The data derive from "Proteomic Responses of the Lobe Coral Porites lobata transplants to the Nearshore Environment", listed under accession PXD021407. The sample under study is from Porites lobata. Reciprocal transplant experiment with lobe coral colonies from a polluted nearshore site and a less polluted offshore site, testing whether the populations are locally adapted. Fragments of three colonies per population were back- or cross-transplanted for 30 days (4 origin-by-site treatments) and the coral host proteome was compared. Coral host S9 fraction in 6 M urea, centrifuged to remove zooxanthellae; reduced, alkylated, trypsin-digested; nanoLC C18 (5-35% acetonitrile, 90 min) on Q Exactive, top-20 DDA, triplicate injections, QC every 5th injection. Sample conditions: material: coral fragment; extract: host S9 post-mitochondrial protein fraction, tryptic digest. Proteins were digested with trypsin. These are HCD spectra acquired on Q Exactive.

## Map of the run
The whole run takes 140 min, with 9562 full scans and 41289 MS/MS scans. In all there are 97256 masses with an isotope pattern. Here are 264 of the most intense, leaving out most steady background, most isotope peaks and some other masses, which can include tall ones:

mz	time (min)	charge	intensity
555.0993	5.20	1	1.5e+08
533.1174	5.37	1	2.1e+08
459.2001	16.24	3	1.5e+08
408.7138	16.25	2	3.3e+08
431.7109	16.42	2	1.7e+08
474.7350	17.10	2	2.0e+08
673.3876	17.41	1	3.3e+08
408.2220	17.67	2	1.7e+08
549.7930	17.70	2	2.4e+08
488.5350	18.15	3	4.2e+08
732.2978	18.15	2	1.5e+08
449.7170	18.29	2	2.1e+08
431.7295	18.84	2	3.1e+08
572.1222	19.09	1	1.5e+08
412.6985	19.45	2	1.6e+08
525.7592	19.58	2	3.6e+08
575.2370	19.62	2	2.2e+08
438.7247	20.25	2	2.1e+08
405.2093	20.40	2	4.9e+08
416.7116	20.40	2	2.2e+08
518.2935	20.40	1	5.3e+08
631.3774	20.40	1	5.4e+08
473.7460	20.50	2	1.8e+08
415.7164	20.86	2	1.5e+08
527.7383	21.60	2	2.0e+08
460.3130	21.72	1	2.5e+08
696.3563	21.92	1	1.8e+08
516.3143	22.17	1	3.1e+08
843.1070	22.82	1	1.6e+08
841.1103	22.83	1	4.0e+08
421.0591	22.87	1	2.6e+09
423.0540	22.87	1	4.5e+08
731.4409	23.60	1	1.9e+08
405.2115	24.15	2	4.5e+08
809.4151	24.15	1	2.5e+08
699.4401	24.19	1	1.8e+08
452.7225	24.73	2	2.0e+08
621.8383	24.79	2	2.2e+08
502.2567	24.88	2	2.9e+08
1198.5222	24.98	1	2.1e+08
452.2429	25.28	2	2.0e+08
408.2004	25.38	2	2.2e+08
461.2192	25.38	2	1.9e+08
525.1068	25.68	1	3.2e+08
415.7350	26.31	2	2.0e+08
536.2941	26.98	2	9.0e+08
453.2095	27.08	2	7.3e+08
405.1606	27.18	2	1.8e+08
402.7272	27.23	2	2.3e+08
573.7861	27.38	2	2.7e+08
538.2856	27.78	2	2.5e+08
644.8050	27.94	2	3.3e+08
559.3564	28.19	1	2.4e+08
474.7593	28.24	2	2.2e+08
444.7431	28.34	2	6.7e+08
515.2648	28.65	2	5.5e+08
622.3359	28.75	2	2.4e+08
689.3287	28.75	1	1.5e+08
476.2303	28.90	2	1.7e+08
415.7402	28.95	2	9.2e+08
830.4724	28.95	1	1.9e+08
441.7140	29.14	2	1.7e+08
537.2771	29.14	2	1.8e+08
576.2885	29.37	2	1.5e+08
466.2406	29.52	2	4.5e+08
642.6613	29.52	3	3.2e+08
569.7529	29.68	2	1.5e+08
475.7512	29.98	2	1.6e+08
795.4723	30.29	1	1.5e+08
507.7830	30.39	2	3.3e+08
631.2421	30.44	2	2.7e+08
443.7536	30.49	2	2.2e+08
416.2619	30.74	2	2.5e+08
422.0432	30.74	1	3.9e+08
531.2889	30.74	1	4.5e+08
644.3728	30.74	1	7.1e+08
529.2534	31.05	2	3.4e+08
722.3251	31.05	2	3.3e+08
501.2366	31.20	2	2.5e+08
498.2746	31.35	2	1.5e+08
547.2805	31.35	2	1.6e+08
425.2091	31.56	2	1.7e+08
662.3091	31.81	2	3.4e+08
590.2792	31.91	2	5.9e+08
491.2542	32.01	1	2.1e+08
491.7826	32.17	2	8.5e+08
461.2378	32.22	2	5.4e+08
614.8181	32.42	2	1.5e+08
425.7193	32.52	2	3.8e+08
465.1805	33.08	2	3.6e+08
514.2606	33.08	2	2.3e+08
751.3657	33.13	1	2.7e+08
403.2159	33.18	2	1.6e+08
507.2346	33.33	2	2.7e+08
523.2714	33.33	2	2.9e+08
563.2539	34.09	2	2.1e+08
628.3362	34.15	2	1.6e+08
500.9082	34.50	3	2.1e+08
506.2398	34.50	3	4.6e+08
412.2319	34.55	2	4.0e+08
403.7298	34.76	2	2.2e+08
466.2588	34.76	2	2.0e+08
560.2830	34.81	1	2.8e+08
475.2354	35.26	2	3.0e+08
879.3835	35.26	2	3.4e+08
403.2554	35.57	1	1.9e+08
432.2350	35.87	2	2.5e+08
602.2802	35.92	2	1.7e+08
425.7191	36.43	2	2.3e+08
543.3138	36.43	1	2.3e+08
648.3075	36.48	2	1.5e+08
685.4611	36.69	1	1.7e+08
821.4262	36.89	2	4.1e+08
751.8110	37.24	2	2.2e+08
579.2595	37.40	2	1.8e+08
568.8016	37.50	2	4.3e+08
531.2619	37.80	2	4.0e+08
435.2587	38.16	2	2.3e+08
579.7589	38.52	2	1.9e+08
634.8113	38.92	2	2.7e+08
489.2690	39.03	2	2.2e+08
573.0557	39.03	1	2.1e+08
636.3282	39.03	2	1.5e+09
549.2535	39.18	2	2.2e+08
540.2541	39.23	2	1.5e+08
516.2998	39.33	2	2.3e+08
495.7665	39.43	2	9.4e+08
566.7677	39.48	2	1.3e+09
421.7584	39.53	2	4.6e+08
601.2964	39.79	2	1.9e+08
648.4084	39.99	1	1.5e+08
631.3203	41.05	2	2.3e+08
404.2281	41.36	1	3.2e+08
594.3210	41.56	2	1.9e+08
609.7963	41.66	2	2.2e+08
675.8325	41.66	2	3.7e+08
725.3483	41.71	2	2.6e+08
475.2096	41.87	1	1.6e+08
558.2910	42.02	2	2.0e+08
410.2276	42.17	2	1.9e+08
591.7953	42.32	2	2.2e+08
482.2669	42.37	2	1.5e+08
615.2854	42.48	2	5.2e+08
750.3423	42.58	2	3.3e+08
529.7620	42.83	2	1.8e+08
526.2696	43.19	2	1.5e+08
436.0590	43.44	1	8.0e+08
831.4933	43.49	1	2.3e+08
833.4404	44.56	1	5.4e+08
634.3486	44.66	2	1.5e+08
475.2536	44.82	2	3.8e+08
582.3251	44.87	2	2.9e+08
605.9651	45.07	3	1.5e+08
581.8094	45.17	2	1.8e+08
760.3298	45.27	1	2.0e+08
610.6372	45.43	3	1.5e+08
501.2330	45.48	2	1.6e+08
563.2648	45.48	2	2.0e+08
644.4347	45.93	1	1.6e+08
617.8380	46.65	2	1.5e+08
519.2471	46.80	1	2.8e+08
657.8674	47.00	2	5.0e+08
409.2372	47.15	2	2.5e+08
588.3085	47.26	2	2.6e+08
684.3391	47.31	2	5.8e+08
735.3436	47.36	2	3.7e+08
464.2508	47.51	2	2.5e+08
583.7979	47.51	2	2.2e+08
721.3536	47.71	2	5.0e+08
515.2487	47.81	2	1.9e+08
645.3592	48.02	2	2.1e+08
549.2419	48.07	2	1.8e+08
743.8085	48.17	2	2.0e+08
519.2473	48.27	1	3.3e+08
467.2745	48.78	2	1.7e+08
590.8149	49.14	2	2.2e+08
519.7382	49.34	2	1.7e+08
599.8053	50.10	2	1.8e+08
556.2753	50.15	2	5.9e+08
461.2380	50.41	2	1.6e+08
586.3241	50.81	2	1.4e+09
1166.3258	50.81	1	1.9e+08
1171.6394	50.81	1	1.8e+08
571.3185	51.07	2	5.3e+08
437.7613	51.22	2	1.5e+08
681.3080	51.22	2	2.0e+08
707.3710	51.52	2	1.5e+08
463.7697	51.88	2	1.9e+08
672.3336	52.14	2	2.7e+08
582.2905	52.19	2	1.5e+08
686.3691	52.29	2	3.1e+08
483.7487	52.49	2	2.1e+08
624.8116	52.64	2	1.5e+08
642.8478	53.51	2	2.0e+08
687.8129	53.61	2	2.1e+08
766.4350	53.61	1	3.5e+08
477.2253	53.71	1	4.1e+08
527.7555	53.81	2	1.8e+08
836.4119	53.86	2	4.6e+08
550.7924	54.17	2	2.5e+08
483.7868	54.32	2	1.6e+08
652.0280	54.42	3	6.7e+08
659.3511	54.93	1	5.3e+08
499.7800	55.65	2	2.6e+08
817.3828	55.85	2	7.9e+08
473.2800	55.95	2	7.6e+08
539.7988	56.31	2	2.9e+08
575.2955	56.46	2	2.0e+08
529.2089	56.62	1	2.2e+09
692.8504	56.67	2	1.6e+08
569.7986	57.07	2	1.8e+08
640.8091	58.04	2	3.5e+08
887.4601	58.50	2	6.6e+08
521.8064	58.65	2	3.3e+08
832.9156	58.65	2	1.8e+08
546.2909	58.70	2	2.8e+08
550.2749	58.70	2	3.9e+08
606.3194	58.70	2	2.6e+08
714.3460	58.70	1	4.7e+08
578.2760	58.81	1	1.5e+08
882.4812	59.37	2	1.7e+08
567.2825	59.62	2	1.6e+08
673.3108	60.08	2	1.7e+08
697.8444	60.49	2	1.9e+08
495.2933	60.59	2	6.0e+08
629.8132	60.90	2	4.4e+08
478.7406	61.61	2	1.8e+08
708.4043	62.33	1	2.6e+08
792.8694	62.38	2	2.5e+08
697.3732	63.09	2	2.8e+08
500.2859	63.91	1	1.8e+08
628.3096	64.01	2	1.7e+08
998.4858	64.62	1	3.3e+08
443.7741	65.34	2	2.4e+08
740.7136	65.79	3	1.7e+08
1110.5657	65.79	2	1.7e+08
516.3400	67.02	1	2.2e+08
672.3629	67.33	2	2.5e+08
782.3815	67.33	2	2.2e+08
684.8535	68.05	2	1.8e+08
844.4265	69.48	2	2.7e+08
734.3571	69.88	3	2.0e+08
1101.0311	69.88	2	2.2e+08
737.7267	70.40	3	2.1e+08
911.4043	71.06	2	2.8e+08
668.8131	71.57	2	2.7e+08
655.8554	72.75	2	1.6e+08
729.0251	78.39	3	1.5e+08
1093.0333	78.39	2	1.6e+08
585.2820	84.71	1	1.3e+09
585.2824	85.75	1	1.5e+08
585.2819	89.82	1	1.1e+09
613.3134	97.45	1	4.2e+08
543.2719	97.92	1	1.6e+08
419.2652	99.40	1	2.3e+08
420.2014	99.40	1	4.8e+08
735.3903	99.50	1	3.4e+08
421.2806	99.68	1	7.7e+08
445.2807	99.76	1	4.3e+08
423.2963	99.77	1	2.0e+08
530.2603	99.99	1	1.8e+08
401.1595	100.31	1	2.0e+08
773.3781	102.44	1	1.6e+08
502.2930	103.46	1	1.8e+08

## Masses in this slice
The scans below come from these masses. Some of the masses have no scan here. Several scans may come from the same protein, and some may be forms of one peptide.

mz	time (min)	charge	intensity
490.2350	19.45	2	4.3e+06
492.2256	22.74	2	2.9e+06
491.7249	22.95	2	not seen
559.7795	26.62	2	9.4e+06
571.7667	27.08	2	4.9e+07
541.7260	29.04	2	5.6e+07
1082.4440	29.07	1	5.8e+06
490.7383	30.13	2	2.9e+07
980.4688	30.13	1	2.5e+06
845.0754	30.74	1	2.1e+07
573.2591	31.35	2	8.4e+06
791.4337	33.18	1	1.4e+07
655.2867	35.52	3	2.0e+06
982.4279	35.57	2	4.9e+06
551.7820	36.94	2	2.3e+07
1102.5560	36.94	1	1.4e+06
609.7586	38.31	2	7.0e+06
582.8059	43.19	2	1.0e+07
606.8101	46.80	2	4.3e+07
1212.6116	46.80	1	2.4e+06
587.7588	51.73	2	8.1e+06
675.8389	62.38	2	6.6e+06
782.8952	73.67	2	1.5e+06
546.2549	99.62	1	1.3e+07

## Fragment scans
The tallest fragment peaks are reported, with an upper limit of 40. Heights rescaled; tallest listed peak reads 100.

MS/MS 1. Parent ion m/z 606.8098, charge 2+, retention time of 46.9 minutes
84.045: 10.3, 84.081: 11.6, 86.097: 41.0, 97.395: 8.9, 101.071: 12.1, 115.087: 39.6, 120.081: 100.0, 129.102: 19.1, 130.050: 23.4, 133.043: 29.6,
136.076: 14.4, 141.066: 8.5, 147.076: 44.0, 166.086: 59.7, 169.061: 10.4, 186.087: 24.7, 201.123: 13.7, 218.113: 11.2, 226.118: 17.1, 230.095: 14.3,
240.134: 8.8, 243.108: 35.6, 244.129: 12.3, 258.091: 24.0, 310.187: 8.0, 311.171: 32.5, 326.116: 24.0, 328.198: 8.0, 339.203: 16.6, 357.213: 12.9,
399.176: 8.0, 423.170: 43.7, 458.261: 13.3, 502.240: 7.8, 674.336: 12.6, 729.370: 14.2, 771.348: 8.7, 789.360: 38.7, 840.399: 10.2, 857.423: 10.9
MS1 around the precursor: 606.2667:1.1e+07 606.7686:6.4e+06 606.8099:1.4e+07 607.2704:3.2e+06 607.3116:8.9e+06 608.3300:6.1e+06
Suggested sequence: ANGLQINHFAQ
Confidence: 99%
Next best: -
Protein: Peptidase S1 domain-containing protein (PLOB_00020214, A0ABN8RFY5)
Annotated peaks:
147.076,y1
218.113,y2
502.240,y4
729.370,y6
857.423,y7
186.087,b2
243.108,b3
130.050,y1-NH3
840.399,y7-NH3
169.061,b2-NH3
399.176,NHF internal
84.045,Q-NH3 immonium
86.097,L/I immonium
101.071,Q immonium
120.081,F immonium

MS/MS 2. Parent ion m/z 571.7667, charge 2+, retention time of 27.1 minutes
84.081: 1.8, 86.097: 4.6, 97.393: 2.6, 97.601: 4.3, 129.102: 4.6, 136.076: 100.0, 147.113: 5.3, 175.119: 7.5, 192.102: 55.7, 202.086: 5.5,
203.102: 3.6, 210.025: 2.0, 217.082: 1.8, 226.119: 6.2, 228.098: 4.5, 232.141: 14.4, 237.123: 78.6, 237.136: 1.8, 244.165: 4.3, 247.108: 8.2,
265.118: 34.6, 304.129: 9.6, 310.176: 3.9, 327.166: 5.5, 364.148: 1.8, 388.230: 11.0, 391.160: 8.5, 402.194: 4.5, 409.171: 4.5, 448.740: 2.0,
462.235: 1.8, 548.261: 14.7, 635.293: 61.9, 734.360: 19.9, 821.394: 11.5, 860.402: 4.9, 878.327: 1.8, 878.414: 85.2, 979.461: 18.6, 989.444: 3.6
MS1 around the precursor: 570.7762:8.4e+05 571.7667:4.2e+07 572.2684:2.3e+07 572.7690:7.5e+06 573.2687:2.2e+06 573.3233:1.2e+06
Suggested sequence: YTGSVSC(cam)GVGR
Confidence: 99%
Next best: -
Protein: Peptidase S1 domain-containing protein (PLOB_00020214, A0ABN8RFY5)
Annotated peaks:
175.119,y1
232.141,y2
388.230,y4
548.261,y5
635.293,y6
734.360,y7
821.394,y8
878.414,y9
979.461,y10
265.118,b2
409.171,b4
402.194,y8-H2O++
860.402,y9-H2O
247.108,b2-H2O
304.129,b3-H2O
391.160,b4-H2O
237.123,a2
136.076,Y immonium

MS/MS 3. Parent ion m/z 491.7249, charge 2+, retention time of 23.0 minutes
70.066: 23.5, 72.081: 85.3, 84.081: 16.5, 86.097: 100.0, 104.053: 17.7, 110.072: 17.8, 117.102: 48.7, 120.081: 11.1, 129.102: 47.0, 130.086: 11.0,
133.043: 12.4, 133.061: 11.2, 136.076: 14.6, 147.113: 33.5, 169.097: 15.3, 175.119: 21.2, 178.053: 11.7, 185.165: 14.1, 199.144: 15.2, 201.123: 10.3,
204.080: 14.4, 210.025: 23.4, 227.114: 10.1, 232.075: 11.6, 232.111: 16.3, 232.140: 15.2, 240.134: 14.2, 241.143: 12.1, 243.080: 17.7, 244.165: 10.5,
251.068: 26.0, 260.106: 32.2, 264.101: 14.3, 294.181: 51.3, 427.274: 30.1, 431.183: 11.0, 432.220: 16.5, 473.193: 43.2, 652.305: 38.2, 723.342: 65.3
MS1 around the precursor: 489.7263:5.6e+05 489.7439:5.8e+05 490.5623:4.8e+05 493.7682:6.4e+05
Suggested sequence: VC(cam)AGYAEGR
Confidence: 99%
Next best: -
Protein: Peptidase S1 domain-containing protein (PLOB_00020214, A0ABN8RFY5)
Annotated peaks:
175.119,y1
232.140,y2
432.220,y4
652.305,y6
723.342,y7
260.106,b2
232.111,a2
72.081,V immonium
133.043,C(cam) immonium
136.076,Y immonium

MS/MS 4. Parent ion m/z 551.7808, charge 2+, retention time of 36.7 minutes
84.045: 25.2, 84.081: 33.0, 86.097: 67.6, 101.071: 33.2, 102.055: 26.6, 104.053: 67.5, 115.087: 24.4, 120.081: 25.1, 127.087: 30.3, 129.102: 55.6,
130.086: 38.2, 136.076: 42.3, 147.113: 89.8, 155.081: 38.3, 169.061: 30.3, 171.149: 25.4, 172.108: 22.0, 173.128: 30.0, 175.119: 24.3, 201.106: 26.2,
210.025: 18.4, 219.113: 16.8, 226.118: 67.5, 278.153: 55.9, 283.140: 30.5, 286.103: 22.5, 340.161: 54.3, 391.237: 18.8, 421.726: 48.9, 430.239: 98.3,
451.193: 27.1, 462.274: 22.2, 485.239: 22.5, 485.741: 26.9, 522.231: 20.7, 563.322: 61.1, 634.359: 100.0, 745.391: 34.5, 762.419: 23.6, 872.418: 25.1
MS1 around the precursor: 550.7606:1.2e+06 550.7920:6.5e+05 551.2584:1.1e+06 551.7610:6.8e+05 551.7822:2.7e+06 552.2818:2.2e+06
Suggested sequence: EGGPQATALMK
Confidence: 99%
Next best: -
Protein: Peptidase S1 domain-containing protein (PLOB_00020214, A0ABN8RFY5)
Annotated peaks:
147.113,y1
278.153,y2
391.237,y3
462.274,y4
563.322,y5
634.359,y6
762.419,y7
430.239,y8++
129.102,y1-H2O
130.086,y1-NH3
745.391,y7-NH3
421.726,y8-NH3++
169.061,b2-H2O
451.193,b5-H2O
522.231,b6-H2O
102.055,a1
127.087,GP-CO internal
155.081,GP internal
226.118,PQ internal
283.140,GPQ internal
340.161,GGPQ internal
84.045,E-H2O immonium
84.081,K-NH3 immonium
86.097,L/I immonium
101.071,Q immonium
104.053,M immonium

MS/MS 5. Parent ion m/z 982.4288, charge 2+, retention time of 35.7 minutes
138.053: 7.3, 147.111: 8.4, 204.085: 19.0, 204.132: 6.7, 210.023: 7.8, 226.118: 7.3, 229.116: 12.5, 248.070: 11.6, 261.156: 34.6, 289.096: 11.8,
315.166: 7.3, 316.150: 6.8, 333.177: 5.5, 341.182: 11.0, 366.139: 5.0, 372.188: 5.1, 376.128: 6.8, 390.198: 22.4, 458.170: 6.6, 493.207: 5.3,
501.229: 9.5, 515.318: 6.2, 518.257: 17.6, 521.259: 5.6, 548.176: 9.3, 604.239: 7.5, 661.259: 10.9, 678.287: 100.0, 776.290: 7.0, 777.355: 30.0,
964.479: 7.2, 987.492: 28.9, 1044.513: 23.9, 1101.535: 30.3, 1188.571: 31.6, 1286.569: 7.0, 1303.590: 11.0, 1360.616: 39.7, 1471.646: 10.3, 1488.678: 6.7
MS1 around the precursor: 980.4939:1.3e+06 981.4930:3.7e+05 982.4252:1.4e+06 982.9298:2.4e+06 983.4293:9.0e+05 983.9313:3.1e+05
Suggested sequence: IDSC(cam)QGDSGGPLVC(cam)QEGGK
Confidence: 99%
Next best: -
Protein: Peptidase S1 domain-containing protein (PLOB_00020214, A0ABN8RFY5)
Annotated peaks:
147.111,y1
204.132,y2
261.156,y3
390.198,y4
518.257,y5
678.287,y6
777.355,y7
987.492,y9
1044.513,y10
1101.535,y11
1188.571,y12
1303.590,y13
1360.616,y14
1488.678,y15
229.116,b2
316.150,b3
604.239,b5
661.259,b6
776.290,b7
1286.569,b13
372.188,y4-H2O
501.229,y5-NH3
1471.646,y15-NH3
458.170,b4-H2O
248.070,SC(cam) internal
289.096,C(cam)Q internal
376.128,SC(cam)Q internal

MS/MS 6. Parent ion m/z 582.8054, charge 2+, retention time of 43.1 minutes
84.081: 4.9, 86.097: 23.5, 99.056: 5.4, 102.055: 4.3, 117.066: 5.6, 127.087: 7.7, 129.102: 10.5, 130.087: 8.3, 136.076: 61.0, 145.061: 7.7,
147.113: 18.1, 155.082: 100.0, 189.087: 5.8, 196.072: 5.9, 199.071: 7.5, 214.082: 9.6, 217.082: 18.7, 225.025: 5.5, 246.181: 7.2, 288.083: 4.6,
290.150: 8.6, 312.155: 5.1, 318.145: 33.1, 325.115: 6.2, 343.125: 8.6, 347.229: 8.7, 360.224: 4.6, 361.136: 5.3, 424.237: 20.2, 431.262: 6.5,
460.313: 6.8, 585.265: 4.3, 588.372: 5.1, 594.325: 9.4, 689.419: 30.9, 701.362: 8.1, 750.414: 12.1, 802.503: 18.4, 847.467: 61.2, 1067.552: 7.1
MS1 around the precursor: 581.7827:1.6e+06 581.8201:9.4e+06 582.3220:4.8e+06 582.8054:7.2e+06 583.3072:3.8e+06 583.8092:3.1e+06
Suggested sequence: PGYPGVYANVK
Confidence: 99%
Next best: -
Protein: Peptidase S1 domain-containing protein (PLOB_00020214, A0ABN8RFY5)
Annotated peaks:
147.113,y1
246.181,y2
360.224,y3
431.262,y4
594.325,y5
750.414,y7
847.467,y8
424.237,y8++
1067.552,y10
155.082,b2
318.145,b3
129.102,y1-H2O
130.087,y1-NH3
127.087,a2
290.150,a3
84.081,K-NH3 immonium
136.076,Y immonium

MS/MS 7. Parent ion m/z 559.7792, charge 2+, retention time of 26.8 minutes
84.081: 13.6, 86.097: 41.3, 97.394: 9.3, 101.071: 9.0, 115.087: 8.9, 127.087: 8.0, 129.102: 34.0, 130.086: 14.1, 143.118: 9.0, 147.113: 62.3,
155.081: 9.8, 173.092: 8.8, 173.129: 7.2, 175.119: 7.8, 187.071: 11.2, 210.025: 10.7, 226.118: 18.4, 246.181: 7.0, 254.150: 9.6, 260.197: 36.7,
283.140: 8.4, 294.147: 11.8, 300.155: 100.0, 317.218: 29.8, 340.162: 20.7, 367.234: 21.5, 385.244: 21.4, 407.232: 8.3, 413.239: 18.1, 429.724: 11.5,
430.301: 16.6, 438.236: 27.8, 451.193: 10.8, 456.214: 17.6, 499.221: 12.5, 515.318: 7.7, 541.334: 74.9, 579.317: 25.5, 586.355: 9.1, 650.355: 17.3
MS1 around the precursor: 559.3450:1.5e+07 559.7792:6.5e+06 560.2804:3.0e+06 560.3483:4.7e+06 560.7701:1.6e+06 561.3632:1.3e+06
Against scan 4, the neutral mass is about 16.00 Da heavier. The peaks in common include scan 4's y1. Moved by the same mass, divided by the ion's charge: that scan's y2 to 294.147, y3 to 407.232, y5 to 579.317, y6 to 650.355, y8++ to 438.236.
Suggested sequence: EGGPQATALM(ox)K
Confidence: 99%
Next best: -
Protein: Peptidase S1 domain-containing protein (PLOB_00020214, A0ABN8RFY5)
Annotated peaks:
147.113,y1
294.147,y2
407.232,y3
579.317,y5
650.355,y6
438.236,y8++
187.071,b2
129.102,y1-H2O
130.086,y1-NH3
515.318,y5-CH4SO
586.355,y6-CH4SO
429.724,y8-NH3++
451.193,b5-H2O
283.140,GPQ internal
340.162,GGPQ internal
84.081,K-NH3 immonium
86.097,L/I immonium
101.071,Q immonium

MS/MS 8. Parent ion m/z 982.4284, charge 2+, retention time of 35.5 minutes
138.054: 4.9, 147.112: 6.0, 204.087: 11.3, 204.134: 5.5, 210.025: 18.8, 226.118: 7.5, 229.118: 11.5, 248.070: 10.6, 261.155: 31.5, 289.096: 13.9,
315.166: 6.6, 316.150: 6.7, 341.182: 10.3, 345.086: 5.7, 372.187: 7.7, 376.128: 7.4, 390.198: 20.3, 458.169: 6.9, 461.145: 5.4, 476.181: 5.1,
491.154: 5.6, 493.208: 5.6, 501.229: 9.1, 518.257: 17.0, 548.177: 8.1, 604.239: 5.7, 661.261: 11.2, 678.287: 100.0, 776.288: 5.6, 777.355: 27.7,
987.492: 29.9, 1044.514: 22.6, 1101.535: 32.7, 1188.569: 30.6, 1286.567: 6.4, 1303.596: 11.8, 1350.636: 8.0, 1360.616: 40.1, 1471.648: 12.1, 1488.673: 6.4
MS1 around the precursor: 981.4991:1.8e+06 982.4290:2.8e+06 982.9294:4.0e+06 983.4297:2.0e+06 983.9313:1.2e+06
Same precursor as scan 5 and at about the same time. Recurring here: scan 5's y7, y9, y10, y11, y12, y13, y14 and y15.
Suggested sequence: IDSC(cam)QGDSGGPLVC(cam)QEGGK
Confidence: 99%
Next best: -
Protein: Peptidase S1 domain-containing protein (PLOB_00020214, A0ABN8RFY5)
Annotated peaks:
147.112,y1
204.134,y2
261.155,y3
390.198,y4
518.257,y5
678.287,y6
777.355,y7
987.492,y9
1044.514,y10
1101.535,y11
1188.569,y12
1303.596,y13
1360.616,y14
1488.673,y15
229.118,b2
316.150,b3
476.181,b4
604.239,b5
661.261,b6
776.288,b7
1286.567,b13
372.187,y4-H2O
501.229,y5-NH3
1471.648,y15-NH3
458.169,b4-H2O
248.070,SC(cam) internal
289.096,C(cam)Q internal
376.128,SC(cam)Q internal
461.145,C(cam)QGD internal
491.154,DSC(cam)Q internal

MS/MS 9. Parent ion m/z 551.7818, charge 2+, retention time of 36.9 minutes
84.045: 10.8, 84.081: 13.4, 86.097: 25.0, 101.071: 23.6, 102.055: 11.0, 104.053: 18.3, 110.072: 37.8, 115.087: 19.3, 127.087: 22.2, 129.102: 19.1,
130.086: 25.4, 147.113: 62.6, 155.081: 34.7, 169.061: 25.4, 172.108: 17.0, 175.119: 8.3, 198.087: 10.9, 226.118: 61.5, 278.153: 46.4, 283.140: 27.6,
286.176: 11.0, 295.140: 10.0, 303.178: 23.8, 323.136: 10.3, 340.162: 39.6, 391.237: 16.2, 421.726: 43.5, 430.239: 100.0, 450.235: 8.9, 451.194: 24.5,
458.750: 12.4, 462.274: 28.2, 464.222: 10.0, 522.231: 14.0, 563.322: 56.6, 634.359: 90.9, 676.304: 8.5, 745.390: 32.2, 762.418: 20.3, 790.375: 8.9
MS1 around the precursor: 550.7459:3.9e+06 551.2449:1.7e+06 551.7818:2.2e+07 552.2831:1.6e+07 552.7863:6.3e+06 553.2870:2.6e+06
The same precursor as scan 4 and at about the same time. Recurring here: scan 4's y1, y2, y3, y4, y5, y6, y7 and y8++.
Suggested sequence: EGGPQATALMK
Confidence: 99%
Next best: -
Protein: Peptidase S1 domain-containing protein (PLOB_00020214, A0ABN8RFY5)
Annotated peaks:
147.113,y1
278.153,y2
391.237,y3
462.274,y4
563.322,y5
634.359,y6
762.418,y7
430.239,y8++
458.750,y9++
129.102,y1-H2O
130.086,y1-NH3
745.390,y7-NH3
421.726,y8-NH3++
450.235,y9-NH3++
169.061,b2-H2O
323.136,b4-H2O
451.194,b5-H2O
522.231,b6-H2O
102.055,a1
127.087,GP-CO internal
155.081,GP internal
226.118,PQ internal
283.140,GPQ internal
286.176,TAL internal
340.162,GGPQ internal
84.045,E-H2O immonium
84.081,K-NH3 immonium
86.097,L/I immonium
101.071,Q immonium
104.053,M immonium

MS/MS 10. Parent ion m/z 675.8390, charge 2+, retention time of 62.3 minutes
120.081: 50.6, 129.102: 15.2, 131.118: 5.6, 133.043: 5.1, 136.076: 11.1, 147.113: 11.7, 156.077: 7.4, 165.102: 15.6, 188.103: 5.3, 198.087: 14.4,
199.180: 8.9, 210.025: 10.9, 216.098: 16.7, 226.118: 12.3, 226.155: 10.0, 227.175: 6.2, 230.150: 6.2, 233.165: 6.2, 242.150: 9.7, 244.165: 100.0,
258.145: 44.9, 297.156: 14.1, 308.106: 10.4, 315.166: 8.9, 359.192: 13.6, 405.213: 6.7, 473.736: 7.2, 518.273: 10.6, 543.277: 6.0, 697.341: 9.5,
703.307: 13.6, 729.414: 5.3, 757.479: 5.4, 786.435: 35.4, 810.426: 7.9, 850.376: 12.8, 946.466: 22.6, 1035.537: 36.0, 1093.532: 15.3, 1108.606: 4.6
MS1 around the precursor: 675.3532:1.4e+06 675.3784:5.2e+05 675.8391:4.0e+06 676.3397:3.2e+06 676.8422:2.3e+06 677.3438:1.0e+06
Suggested sequence: SGIFC(cam)GGSLIDPK
Confidence: 99%
Next best: -
Protein: Peptidase S1 domain-containing protein (PLOB_00020214, A0ABN8RFY5)
Annotated peaks:
147.113,y1
244.165,y2
359.192,y3
729.414,y7
786.435,y8
946.466,y9
473.736,y9++
1093.532,y10
258.145,b3
405.213,b4
129.102,y1-H2O
226.155,y2-H2O
230.150,a3
199.180,LI-CO internal
227.175,LI internal
308.106,FC(cam) internal
315.166,GGSL internal
120.081,F immonium
133.043,C(cam) immonium

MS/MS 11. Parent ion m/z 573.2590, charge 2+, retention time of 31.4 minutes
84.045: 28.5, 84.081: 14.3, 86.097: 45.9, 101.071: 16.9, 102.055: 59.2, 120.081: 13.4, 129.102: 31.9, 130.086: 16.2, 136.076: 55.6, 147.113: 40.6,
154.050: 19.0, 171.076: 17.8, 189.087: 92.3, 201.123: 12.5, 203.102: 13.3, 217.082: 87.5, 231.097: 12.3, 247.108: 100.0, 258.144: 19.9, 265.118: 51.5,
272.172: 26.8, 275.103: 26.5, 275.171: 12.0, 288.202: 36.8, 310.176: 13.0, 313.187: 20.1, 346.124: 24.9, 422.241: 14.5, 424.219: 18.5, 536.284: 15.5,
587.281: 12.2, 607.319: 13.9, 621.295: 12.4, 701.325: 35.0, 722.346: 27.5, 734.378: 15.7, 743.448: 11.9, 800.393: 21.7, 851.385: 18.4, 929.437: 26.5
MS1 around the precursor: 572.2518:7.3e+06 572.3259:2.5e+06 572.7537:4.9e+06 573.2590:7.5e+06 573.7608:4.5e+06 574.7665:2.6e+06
Suggested sequence: SEEVNYNYK
Confidence: 99%
Next best: -
Protein: Peptidase S1 domain-containing protein (PLOB_00020214, A0ABN8RFY5)
Annotated peaks:
147.113,y1
310.176,y2
424.219,y3
587.281,y4
701.325,y5
800.393,y6
929.437,y7
217.082,b2
346.124,b3
129.102,y1-H2O
130.086,y1-NH3
189.087,a2
84.045,E-H2O immonium
84.081,K-NH3 immonium
102.055,E immonium
136.076,Y immonium

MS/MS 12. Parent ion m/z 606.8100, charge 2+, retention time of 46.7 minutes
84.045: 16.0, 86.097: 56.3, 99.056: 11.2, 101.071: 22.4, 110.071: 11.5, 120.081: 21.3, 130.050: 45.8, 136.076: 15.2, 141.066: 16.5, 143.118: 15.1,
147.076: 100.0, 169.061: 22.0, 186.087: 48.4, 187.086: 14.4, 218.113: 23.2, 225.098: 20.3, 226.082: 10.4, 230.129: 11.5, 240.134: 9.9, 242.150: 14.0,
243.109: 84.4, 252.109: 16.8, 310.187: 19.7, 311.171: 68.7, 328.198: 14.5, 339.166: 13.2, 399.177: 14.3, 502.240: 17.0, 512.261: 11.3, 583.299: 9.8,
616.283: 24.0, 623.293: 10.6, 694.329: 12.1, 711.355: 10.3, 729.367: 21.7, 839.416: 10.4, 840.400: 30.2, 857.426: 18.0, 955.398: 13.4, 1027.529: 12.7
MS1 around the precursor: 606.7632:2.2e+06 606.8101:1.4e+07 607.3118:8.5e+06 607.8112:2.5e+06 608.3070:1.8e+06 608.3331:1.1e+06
Same precursor as scan 1 and at about the same time. Recurring here: scan 1's b2, b3, y1, y2, y4, y6 and y7.
Suggested sequence: ANGLQINHFAQ
Confidence: 99%
Next best: -
Protein: Peptidase S1 domain-containing protein (PLOB_00020214, A0ABN8RFY5)
Annotated peaks:
147.076,y1
218.113,y2
502.240,y4
616.283,y5
729.367,y6
857.426,y7
1027.529,y9
186.087,b2
243.109,b3
130.050,y1-NH3
840.400,y7-NH3
169.061,b2-NH3
225.098,b3-H2O
226.082,b3-NH3
339.166,b4-NH3
242.150,LQ internal
252.109,NH internal
399.177,NHF internal
512.261,INHF internal
84.045,Q-NH3 immonium
86.097,L/I immonium
101.071,Q immonium
110.071,H immonium
120.081,F immonium

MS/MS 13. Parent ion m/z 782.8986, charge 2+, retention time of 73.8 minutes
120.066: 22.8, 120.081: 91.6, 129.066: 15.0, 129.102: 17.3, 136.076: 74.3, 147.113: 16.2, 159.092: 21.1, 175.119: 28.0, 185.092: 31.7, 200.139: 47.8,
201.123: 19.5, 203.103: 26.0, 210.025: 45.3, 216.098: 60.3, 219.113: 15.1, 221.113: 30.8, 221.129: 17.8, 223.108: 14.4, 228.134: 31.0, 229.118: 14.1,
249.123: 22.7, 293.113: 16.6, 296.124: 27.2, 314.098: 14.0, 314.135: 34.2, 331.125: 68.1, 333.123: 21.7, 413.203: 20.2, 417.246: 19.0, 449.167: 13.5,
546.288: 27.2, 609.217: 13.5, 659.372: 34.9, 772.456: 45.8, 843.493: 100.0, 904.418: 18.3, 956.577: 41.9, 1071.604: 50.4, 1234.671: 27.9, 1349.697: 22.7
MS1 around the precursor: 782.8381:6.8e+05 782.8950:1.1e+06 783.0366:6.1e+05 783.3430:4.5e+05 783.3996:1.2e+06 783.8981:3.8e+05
Suggested sequence: TNDYDIALLELER
Confidence: 99%
Next best: -
Protein: Peptidase S1 domain-containing protein (PLOB_00020214, A0ABN8RFY5)
Annotated peaks:
175.119,y1
417.246,y3
546.288,y4
659.372,y5
772.456,y6
843.493,y7
956.577,y8
1071.604,y9
1234.671,y10
1349.697,y11
216.098,b2
331.125,b3
609.217,b5
314.098,b3-NH3
201.123,DI-CO internal
229.118,DI internal
136.076,Y immonium

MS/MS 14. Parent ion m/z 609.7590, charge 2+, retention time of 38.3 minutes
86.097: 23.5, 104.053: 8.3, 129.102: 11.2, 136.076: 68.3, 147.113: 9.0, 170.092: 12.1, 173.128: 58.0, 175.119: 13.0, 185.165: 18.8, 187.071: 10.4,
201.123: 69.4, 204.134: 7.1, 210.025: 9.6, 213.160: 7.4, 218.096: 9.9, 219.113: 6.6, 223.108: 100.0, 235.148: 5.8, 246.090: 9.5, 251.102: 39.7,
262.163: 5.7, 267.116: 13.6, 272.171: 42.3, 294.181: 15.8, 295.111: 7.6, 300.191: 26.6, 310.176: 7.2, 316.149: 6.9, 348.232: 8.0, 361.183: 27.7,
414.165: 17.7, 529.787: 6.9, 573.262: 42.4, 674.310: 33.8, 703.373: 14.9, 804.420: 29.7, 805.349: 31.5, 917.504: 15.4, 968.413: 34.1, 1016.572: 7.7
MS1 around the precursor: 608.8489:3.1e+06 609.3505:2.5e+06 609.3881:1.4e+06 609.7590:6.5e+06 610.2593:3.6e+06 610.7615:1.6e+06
Suggested sequence: SYYMTPDGER
Confidence: 99%
Next best: -
Protein: Peptidase S1 domain-containing protein (PLOB_00020214, A0ABN8RFY5)
Annotated peaks:
175.119,y1
361.183,y3
573.262,y5
674.310,y6
805.349,y7
968.413,y8
251.102,b2
414.165,b3
223.108,a2
187.071,GE internal
267.116,YM-CO internal
295.111,YM internal
104.053,M immonium
136.076,Y immonium

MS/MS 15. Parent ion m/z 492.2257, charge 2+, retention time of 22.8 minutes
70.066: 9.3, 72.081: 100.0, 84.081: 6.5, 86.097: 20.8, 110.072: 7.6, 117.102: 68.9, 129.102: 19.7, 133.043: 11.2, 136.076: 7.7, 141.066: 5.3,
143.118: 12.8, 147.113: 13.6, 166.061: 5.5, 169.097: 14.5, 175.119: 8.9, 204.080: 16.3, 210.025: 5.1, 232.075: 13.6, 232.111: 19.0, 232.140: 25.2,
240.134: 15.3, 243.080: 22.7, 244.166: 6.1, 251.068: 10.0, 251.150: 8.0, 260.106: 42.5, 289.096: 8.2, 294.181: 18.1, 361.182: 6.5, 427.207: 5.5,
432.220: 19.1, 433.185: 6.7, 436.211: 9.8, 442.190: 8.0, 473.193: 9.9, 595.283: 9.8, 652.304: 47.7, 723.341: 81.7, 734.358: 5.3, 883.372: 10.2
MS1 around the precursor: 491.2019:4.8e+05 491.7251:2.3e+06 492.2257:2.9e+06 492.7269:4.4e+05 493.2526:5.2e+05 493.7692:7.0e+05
Suggested sequence: VC(cam)AGYAEGR with an M+1 precursor
Confidence: 99%
Next best: -
Protein: Peptidase S1 domain-containing protein (PLOB_00020214, A0ABN8RFY5)
Annotated peaks:
175.119,y1
232.140,y2
361.182,y3
432.220,y4
595.283,y5
652.304,y6
723.341,y7
883.372,y8
442.190,y8++
260.106,b2
433.185,y8-H2O++
232.111,a2
204.080,C(cam)A-CO internal
232.075,C(cam)A internal
289.096,C(cam)AG internal
72.081,V immonium
133.043,C(cam) immonium
136.076,Y immonium

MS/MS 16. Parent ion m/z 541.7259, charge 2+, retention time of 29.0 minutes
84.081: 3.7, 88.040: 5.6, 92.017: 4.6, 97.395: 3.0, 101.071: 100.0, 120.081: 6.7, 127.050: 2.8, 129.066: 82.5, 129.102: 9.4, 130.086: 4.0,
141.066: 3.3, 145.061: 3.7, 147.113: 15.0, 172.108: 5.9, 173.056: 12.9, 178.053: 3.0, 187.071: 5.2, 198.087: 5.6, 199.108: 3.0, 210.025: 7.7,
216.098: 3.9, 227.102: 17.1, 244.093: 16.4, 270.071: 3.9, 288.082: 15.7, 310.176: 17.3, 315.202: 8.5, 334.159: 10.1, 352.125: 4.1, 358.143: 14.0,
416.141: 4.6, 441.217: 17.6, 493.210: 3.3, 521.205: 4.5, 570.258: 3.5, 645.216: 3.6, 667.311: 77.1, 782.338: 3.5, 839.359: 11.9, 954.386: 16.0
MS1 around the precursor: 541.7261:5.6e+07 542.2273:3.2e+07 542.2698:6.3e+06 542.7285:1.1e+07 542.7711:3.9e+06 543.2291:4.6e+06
Suggested sequence: GADGDPEMYK
Confidence: 99%
Next best: -
Protein: Peptidase S1 domain-containing protein (PLOB_00020214, A0ABN8RFY5)
Annotated peaks:
147.113,y1
310.176,y2
441.217,y3
570.258,y4
667.311,y5
334.159,y5++
782.338,y6
839.359,y7
954.386,y8
129.066,b2
244.093,b3
416.141,b5
129.102,y1-H2O
130.086,y1-NH3
101.071,a2
216.098,a3
145.061,DG-CO internal
173.056,DG internal
187.071,AD internal
199.108,PE-CO internal
227.102,PE internal
288.082,DGD internal
358.143,PEM internal
521.205,PEMY internal
84.081,K-NH3 immonium
88.040,D immonium

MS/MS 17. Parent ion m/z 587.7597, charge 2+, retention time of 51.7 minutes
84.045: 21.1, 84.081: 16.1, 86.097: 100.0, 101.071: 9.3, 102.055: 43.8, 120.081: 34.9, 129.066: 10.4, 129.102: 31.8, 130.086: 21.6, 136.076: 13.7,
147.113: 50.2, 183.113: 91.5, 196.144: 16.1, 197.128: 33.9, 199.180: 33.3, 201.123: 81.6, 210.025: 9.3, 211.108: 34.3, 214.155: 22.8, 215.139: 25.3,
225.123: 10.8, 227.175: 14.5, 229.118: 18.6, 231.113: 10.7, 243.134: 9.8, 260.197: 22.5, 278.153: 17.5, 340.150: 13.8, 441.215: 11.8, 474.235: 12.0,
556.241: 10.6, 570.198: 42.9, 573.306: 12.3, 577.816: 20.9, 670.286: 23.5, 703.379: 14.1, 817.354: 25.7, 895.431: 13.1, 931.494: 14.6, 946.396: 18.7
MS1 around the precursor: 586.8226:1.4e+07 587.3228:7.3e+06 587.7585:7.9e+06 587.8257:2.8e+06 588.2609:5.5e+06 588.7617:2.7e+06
Suggested sequence: EVEFNDYMK
Confidence: 99%
Next best: -
Protein: Peptidase S1 domain-containing protein (PLOB_00020214, A0ABN8RFY5)
Annotated peaks:
147.113,y1
278.153,y2
441.215,y3
556.241,y4
670.286,y5
817.354,y6
946.396,y7
229.118,b2
129.102,y1-H2O
130.086,y1-NH3
211.108,b2-H2O
340.150,b3-H2O
102.055,a1
201.123,a2
84.045,E-H2O immonium
84.081,K-NH3 immonium
120.081,F immonium
136.076,Y immonium

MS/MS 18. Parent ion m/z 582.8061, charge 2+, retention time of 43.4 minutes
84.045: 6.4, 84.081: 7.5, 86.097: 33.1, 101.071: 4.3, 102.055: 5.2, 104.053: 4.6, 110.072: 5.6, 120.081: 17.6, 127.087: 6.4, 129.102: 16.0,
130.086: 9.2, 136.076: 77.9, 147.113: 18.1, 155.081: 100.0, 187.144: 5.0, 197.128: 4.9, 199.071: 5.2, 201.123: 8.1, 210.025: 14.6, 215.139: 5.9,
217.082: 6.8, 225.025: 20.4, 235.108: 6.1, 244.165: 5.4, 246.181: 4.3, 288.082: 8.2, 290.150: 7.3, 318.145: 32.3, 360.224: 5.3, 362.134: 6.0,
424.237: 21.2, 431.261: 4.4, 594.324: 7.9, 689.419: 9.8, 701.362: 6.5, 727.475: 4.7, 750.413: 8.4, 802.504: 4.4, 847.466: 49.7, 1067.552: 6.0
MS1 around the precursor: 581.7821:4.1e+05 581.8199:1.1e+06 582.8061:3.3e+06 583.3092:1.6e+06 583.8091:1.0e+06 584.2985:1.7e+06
Same precursor as scan 6 and at about the same time. Shared peaks include that scan's y2, y3, y4, y5, y7, y8, y8++ and y10.
Suggested sequence: PGYPGVYANVK
Confidence: 99%
Next best: -
Protein: Peptidase S1 domain-containing protein (PLOB_00020214, A0ABN8RFY5)
Annotated peaks:
147.113,y1
246.181,y2
360.224,y3
431.261,y4
594.324,y5
750.413,y7
847.466,y8
424.237,y8++
1067.552,y10
155.081,b2
318.145,b3
129.102,y1-H2O
130.086,y1-NH3
127.087,a2
290.150,a3
235.108,YA internal
84.081,K-NH3 immonium
136.076,Y immonium

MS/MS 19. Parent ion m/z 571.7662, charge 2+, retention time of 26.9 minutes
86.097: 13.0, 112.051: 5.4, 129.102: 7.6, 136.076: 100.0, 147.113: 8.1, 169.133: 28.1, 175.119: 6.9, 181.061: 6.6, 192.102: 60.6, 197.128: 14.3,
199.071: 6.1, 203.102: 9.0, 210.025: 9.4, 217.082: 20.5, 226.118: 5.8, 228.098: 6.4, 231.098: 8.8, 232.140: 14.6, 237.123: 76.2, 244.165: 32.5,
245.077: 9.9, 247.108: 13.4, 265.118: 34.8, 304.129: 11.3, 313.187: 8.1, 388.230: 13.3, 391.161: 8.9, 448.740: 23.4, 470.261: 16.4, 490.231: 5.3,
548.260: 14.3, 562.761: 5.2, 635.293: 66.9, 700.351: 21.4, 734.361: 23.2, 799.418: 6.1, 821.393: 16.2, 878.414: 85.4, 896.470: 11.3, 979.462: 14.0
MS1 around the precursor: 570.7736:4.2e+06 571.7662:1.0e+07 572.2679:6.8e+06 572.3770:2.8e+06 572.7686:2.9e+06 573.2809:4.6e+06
The same precursor as scan 2 and at about the same time. Recurring here: scan 2's y2, y4, y5, y6, y7, y8, y9 and y10.
Suggested sequence: YTGSVSC(cam)GVGR
Confidence: 99%
Next best: -
Protein: Peptidase S1 domain-containing protein (PLOB_00020214, A0ABN8RFY5)
Annotated peaks:
175.119,y1
232.140,y2
388.230,y4
548.260,y5
635.293,y6
734.361,y7
821.393,y8
878.414,y9
979.462,y10
490.231,y10++
265.118,b2
247.108,b2-H2O
304.129,b3-H2O
391.161,b4-H2O
237.123,a2
562.761,precursor-H2O++
136.076,Y immonium
Probably co-isolated: DEPVTEPEPK/2 at m/z 570.77, with y1 147.113, y2 244.165, b2 245.077, y4 470.261, y6 700.351, y7 799.418, y8 896.470

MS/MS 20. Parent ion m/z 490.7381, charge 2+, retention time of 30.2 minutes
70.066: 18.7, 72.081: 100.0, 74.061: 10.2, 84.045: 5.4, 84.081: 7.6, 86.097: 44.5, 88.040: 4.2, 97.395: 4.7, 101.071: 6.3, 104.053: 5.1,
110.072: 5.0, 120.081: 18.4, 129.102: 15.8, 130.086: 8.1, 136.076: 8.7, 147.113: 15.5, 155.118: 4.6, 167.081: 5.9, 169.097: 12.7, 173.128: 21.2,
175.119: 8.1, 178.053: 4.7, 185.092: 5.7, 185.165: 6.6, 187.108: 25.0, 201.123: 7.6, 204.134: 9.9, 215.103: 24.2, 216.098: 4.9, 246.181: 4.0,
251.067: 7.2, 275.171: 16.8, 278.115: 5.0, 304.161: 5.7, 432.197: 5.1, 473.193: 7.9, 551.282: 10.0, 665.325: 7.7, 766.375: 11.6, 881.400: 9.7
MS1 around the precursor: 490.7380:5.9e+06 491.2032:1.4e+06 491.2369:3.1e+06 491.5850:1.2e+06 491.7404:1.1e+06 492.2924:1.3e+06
Suggested sequence: VDTNFEAGK
Confidence: 99%
Next best: -
Protein: Peptidase S1 domain-containing protein (PLOB_00020214, A0ABN8RFY5)
Annotated peaks:
147.113,y1
204.134,y2
275.171,y3
551.282,y5
665.325,y6
766.375,y7
881.400,y8
215.103,b2
129.102,y1-H2O
130.086,y1-NH3
432.197,y8-H2O++
187.108,a2
216.098,TN internal
72.081,V immonium
74.061,T immonium
84.045,E-H2O immonium
84.081,K-NH3 immonium
88.040,D immonium
120.081,F immonium

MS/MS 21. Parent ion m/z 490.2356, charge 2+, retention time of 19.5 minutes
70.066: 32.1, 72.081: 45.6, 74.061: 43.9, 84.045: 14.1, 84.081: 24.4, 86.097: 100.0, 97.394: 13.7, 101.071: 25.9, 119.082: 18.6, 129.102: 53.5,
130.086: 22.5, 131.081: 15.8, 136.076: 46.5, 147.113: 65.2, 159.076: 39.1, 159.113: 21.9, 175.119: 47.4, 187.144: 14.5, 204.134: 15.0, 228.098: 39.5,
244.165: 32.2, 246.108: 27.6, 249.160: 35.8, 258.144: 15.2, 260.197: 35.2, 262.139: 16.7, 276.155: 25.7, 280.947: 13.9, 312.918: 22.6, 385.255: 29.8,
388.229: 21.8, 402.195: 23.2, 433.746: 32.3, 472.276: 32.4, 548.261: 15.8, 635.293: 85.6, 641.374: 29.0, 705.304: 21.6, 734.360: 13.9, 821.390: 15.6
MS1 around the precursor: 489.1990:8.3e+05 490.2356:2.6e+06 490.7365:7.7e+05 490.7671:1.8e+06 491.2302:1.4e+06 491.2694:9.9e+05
Relative to scan 19, the neutral mass is about 163.06 Da lighter. The peaks in common include scan 19's y1, y4, y5, y6, y7 and y8.
Suggested sequence: TGSVSC(cam)GVGR
Confidence: 99%
Next best: -
Protein: Peptidase S1 domain-containing protein (PLOB_00020214, A0ABN8RFY5)
Annotated peaks:
175.119,y1
388.229,y4
548.261,y5
635.293,y6
734.360,y7
821.390,y8
159.076,b2
246.108,b3
402.195,y8-H2O++
228.098,b3-H2O
74.061,a1
131.081,a2
72.081,V immonium

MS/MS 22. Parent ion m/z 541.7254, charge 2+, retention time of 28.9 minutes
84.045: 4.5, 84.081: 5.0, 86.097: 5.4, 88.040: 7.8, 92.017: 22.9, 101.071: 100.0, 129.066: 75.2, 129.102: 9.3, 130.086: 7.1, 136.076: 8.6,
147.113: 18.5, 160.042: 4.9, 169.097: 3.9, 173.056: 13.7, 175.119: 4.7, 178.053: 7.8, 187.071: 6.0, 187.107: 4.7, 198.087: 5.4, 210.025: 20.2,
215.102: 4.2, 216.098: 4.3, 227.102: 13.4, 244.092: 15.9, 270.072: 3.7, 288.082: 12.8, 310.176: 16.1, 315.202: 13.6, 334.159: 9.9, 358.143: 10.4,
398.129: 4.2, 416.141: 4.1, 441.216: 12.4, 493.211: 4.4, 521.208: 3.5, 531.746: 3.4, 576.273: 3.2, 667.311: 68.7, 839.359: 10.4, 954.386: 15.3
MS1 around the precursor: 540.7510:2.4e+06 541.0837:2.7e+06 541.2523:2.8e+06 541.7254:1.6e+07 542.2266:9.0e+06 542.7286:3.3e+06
The same precursor as scan 16 and at about the same time. Shared peaks include that scan's b5, y1, y2, y3, y5, y5++, y7 and y8.
Suggested sequence: GADGDPEMYK
Confidence: 99%
Next best: -
Protein: Peptidase S1 domain-containing protein (PLOB_00020214, A0ABN8RFY5)
Annotated peaks:
147.113,y1
310.176,y2
441.216,y3
667.311,y5
334.159,y5++
839.359,y7
954.386,y8
129.066,b2
244.092,b3
416.141,b5
129.102,y1-H2O
130.086,y1-NH3
398.129,b5-H2O
101.071,a2
216.098,a3
173.056,DG internal
187.071,AD internal
227.102,PE internal
288.082,DGD internal
358.143,PEM internal
521.208,PEMY internal
84.045,E-H2O immonium
84.081,K-NH3 immonium
88.040,D immonium
136.076,Y immonium

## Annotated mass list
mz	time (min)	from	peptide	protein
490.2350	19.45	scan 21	TGSVSC(cam)GVGR	Peptidase S1 domain-containing protein (A0ABN8RFY5)
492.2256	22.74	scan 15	VC(cam)AGYAEGR with an M+1 precursor	Peptidase S1 domain-containing protein (A0ABN8RFY5)
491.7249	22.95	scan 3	VC(cam)AGYAEGR	Peptidase S1 domain-containing protein (A0ABN8RFY5)
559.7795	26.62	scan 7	EGGPQATALM(ox)K	Peptidase S1 domain-containing protein (A0ABN8RFY5)
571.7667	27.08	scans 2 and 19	YTGSVSC(cam)GVGR	Peptidase S1 domain-containing protein (A0ABN8RFY5)
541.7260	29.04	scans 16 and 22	GADGDPEMYK	Peptidase S1 domain-containing protein (A0ABN8RFY5)
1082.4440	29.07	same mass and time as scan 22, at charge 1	GADGDPEMYK	Peptidase S1 domain-containing protein (A0ABN8RFY5)
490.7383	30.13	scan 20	VDTNFEAGK	Peptidase S1 domain-containing protein (A0ABN8RFY5)
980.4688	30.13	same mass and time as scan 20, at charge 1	VDTNFEAGK	Peptidase S1 domain-containing protein (A0ABN8RFY5)
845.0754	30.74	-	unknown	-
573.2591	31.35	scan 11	SEEVNYNYK	Peptidase S1 domain-containing protein (A0ABN8RFY5)
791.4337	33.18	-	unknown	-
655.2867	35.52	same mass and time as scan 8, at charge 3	IDSC(cam)QGDSGGPLVC(cam)QEGGK	Peptidase S1 domain-containing protein (A0ABN8RFY5)
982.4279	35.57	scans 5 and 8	IDSC(cam)QGDSGGPLVC(cam)QEGGK	Peptidase S1 domain-containing protein (A0ABN8RFY5)
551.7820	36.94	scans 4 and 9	EGGPQATALMK	Peptidase S1 domain-containing protein (A0ABN8RFY5)
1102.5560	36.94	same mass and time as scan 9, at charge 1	EGGPQATALMK	Peptidase S1 domain-containing protein (A0ABN8RFY5)
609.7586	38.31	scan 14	SYYMTPDGER	Peptidase S1 domain-containing protein (A0ABN8RFY5)
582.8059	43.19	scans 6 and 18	PGYPGVYANVK	Peptidase S1 domain-containing protein (A0ABN8RFY5)
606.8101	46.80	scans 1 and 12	ANGLQINHFAQ	Peptidase S1 domain-containing protein (A0ABN8RFY5)
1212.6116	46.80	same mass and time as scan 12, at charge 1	ANGLQINHFAQ	Peptidase S1 domain-containing protein (A0ABN8RFY5)
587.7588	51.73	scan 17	EVEFNDYMK	Peptidase S1 domain-containing protein (A0ABN8RFY5)
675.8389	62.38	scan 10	SGIFC(cam)GGSLIDPK	Peptidase S1 domain-containing protein (A0ABN8RFY5)
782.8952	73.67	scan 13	TNDYDIALLELER	Peptidase S1 domain-containing protein (A0ABN8RFY5)
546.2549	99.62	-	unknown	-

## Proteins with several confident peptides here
- Scans 1, 2, 3, 4, 5, 6, 7, 8, 9, 10, 11, 12, 13, 14, 15, 16, 17, 18, 19, 20, 21 and 22: 14 peptides of Peptidase S1 domain-containing protein (PLOB_00020214, A0ABN8RFY5). These scans cover residues 1055-1063, 1069-1079, 1110-1119, 1158-1168, 1198-1210, 1261-1282, 1289-1297, 1309-1319, 1333-1342, 1345-1372 and 1388-1398 of its 1410 residues.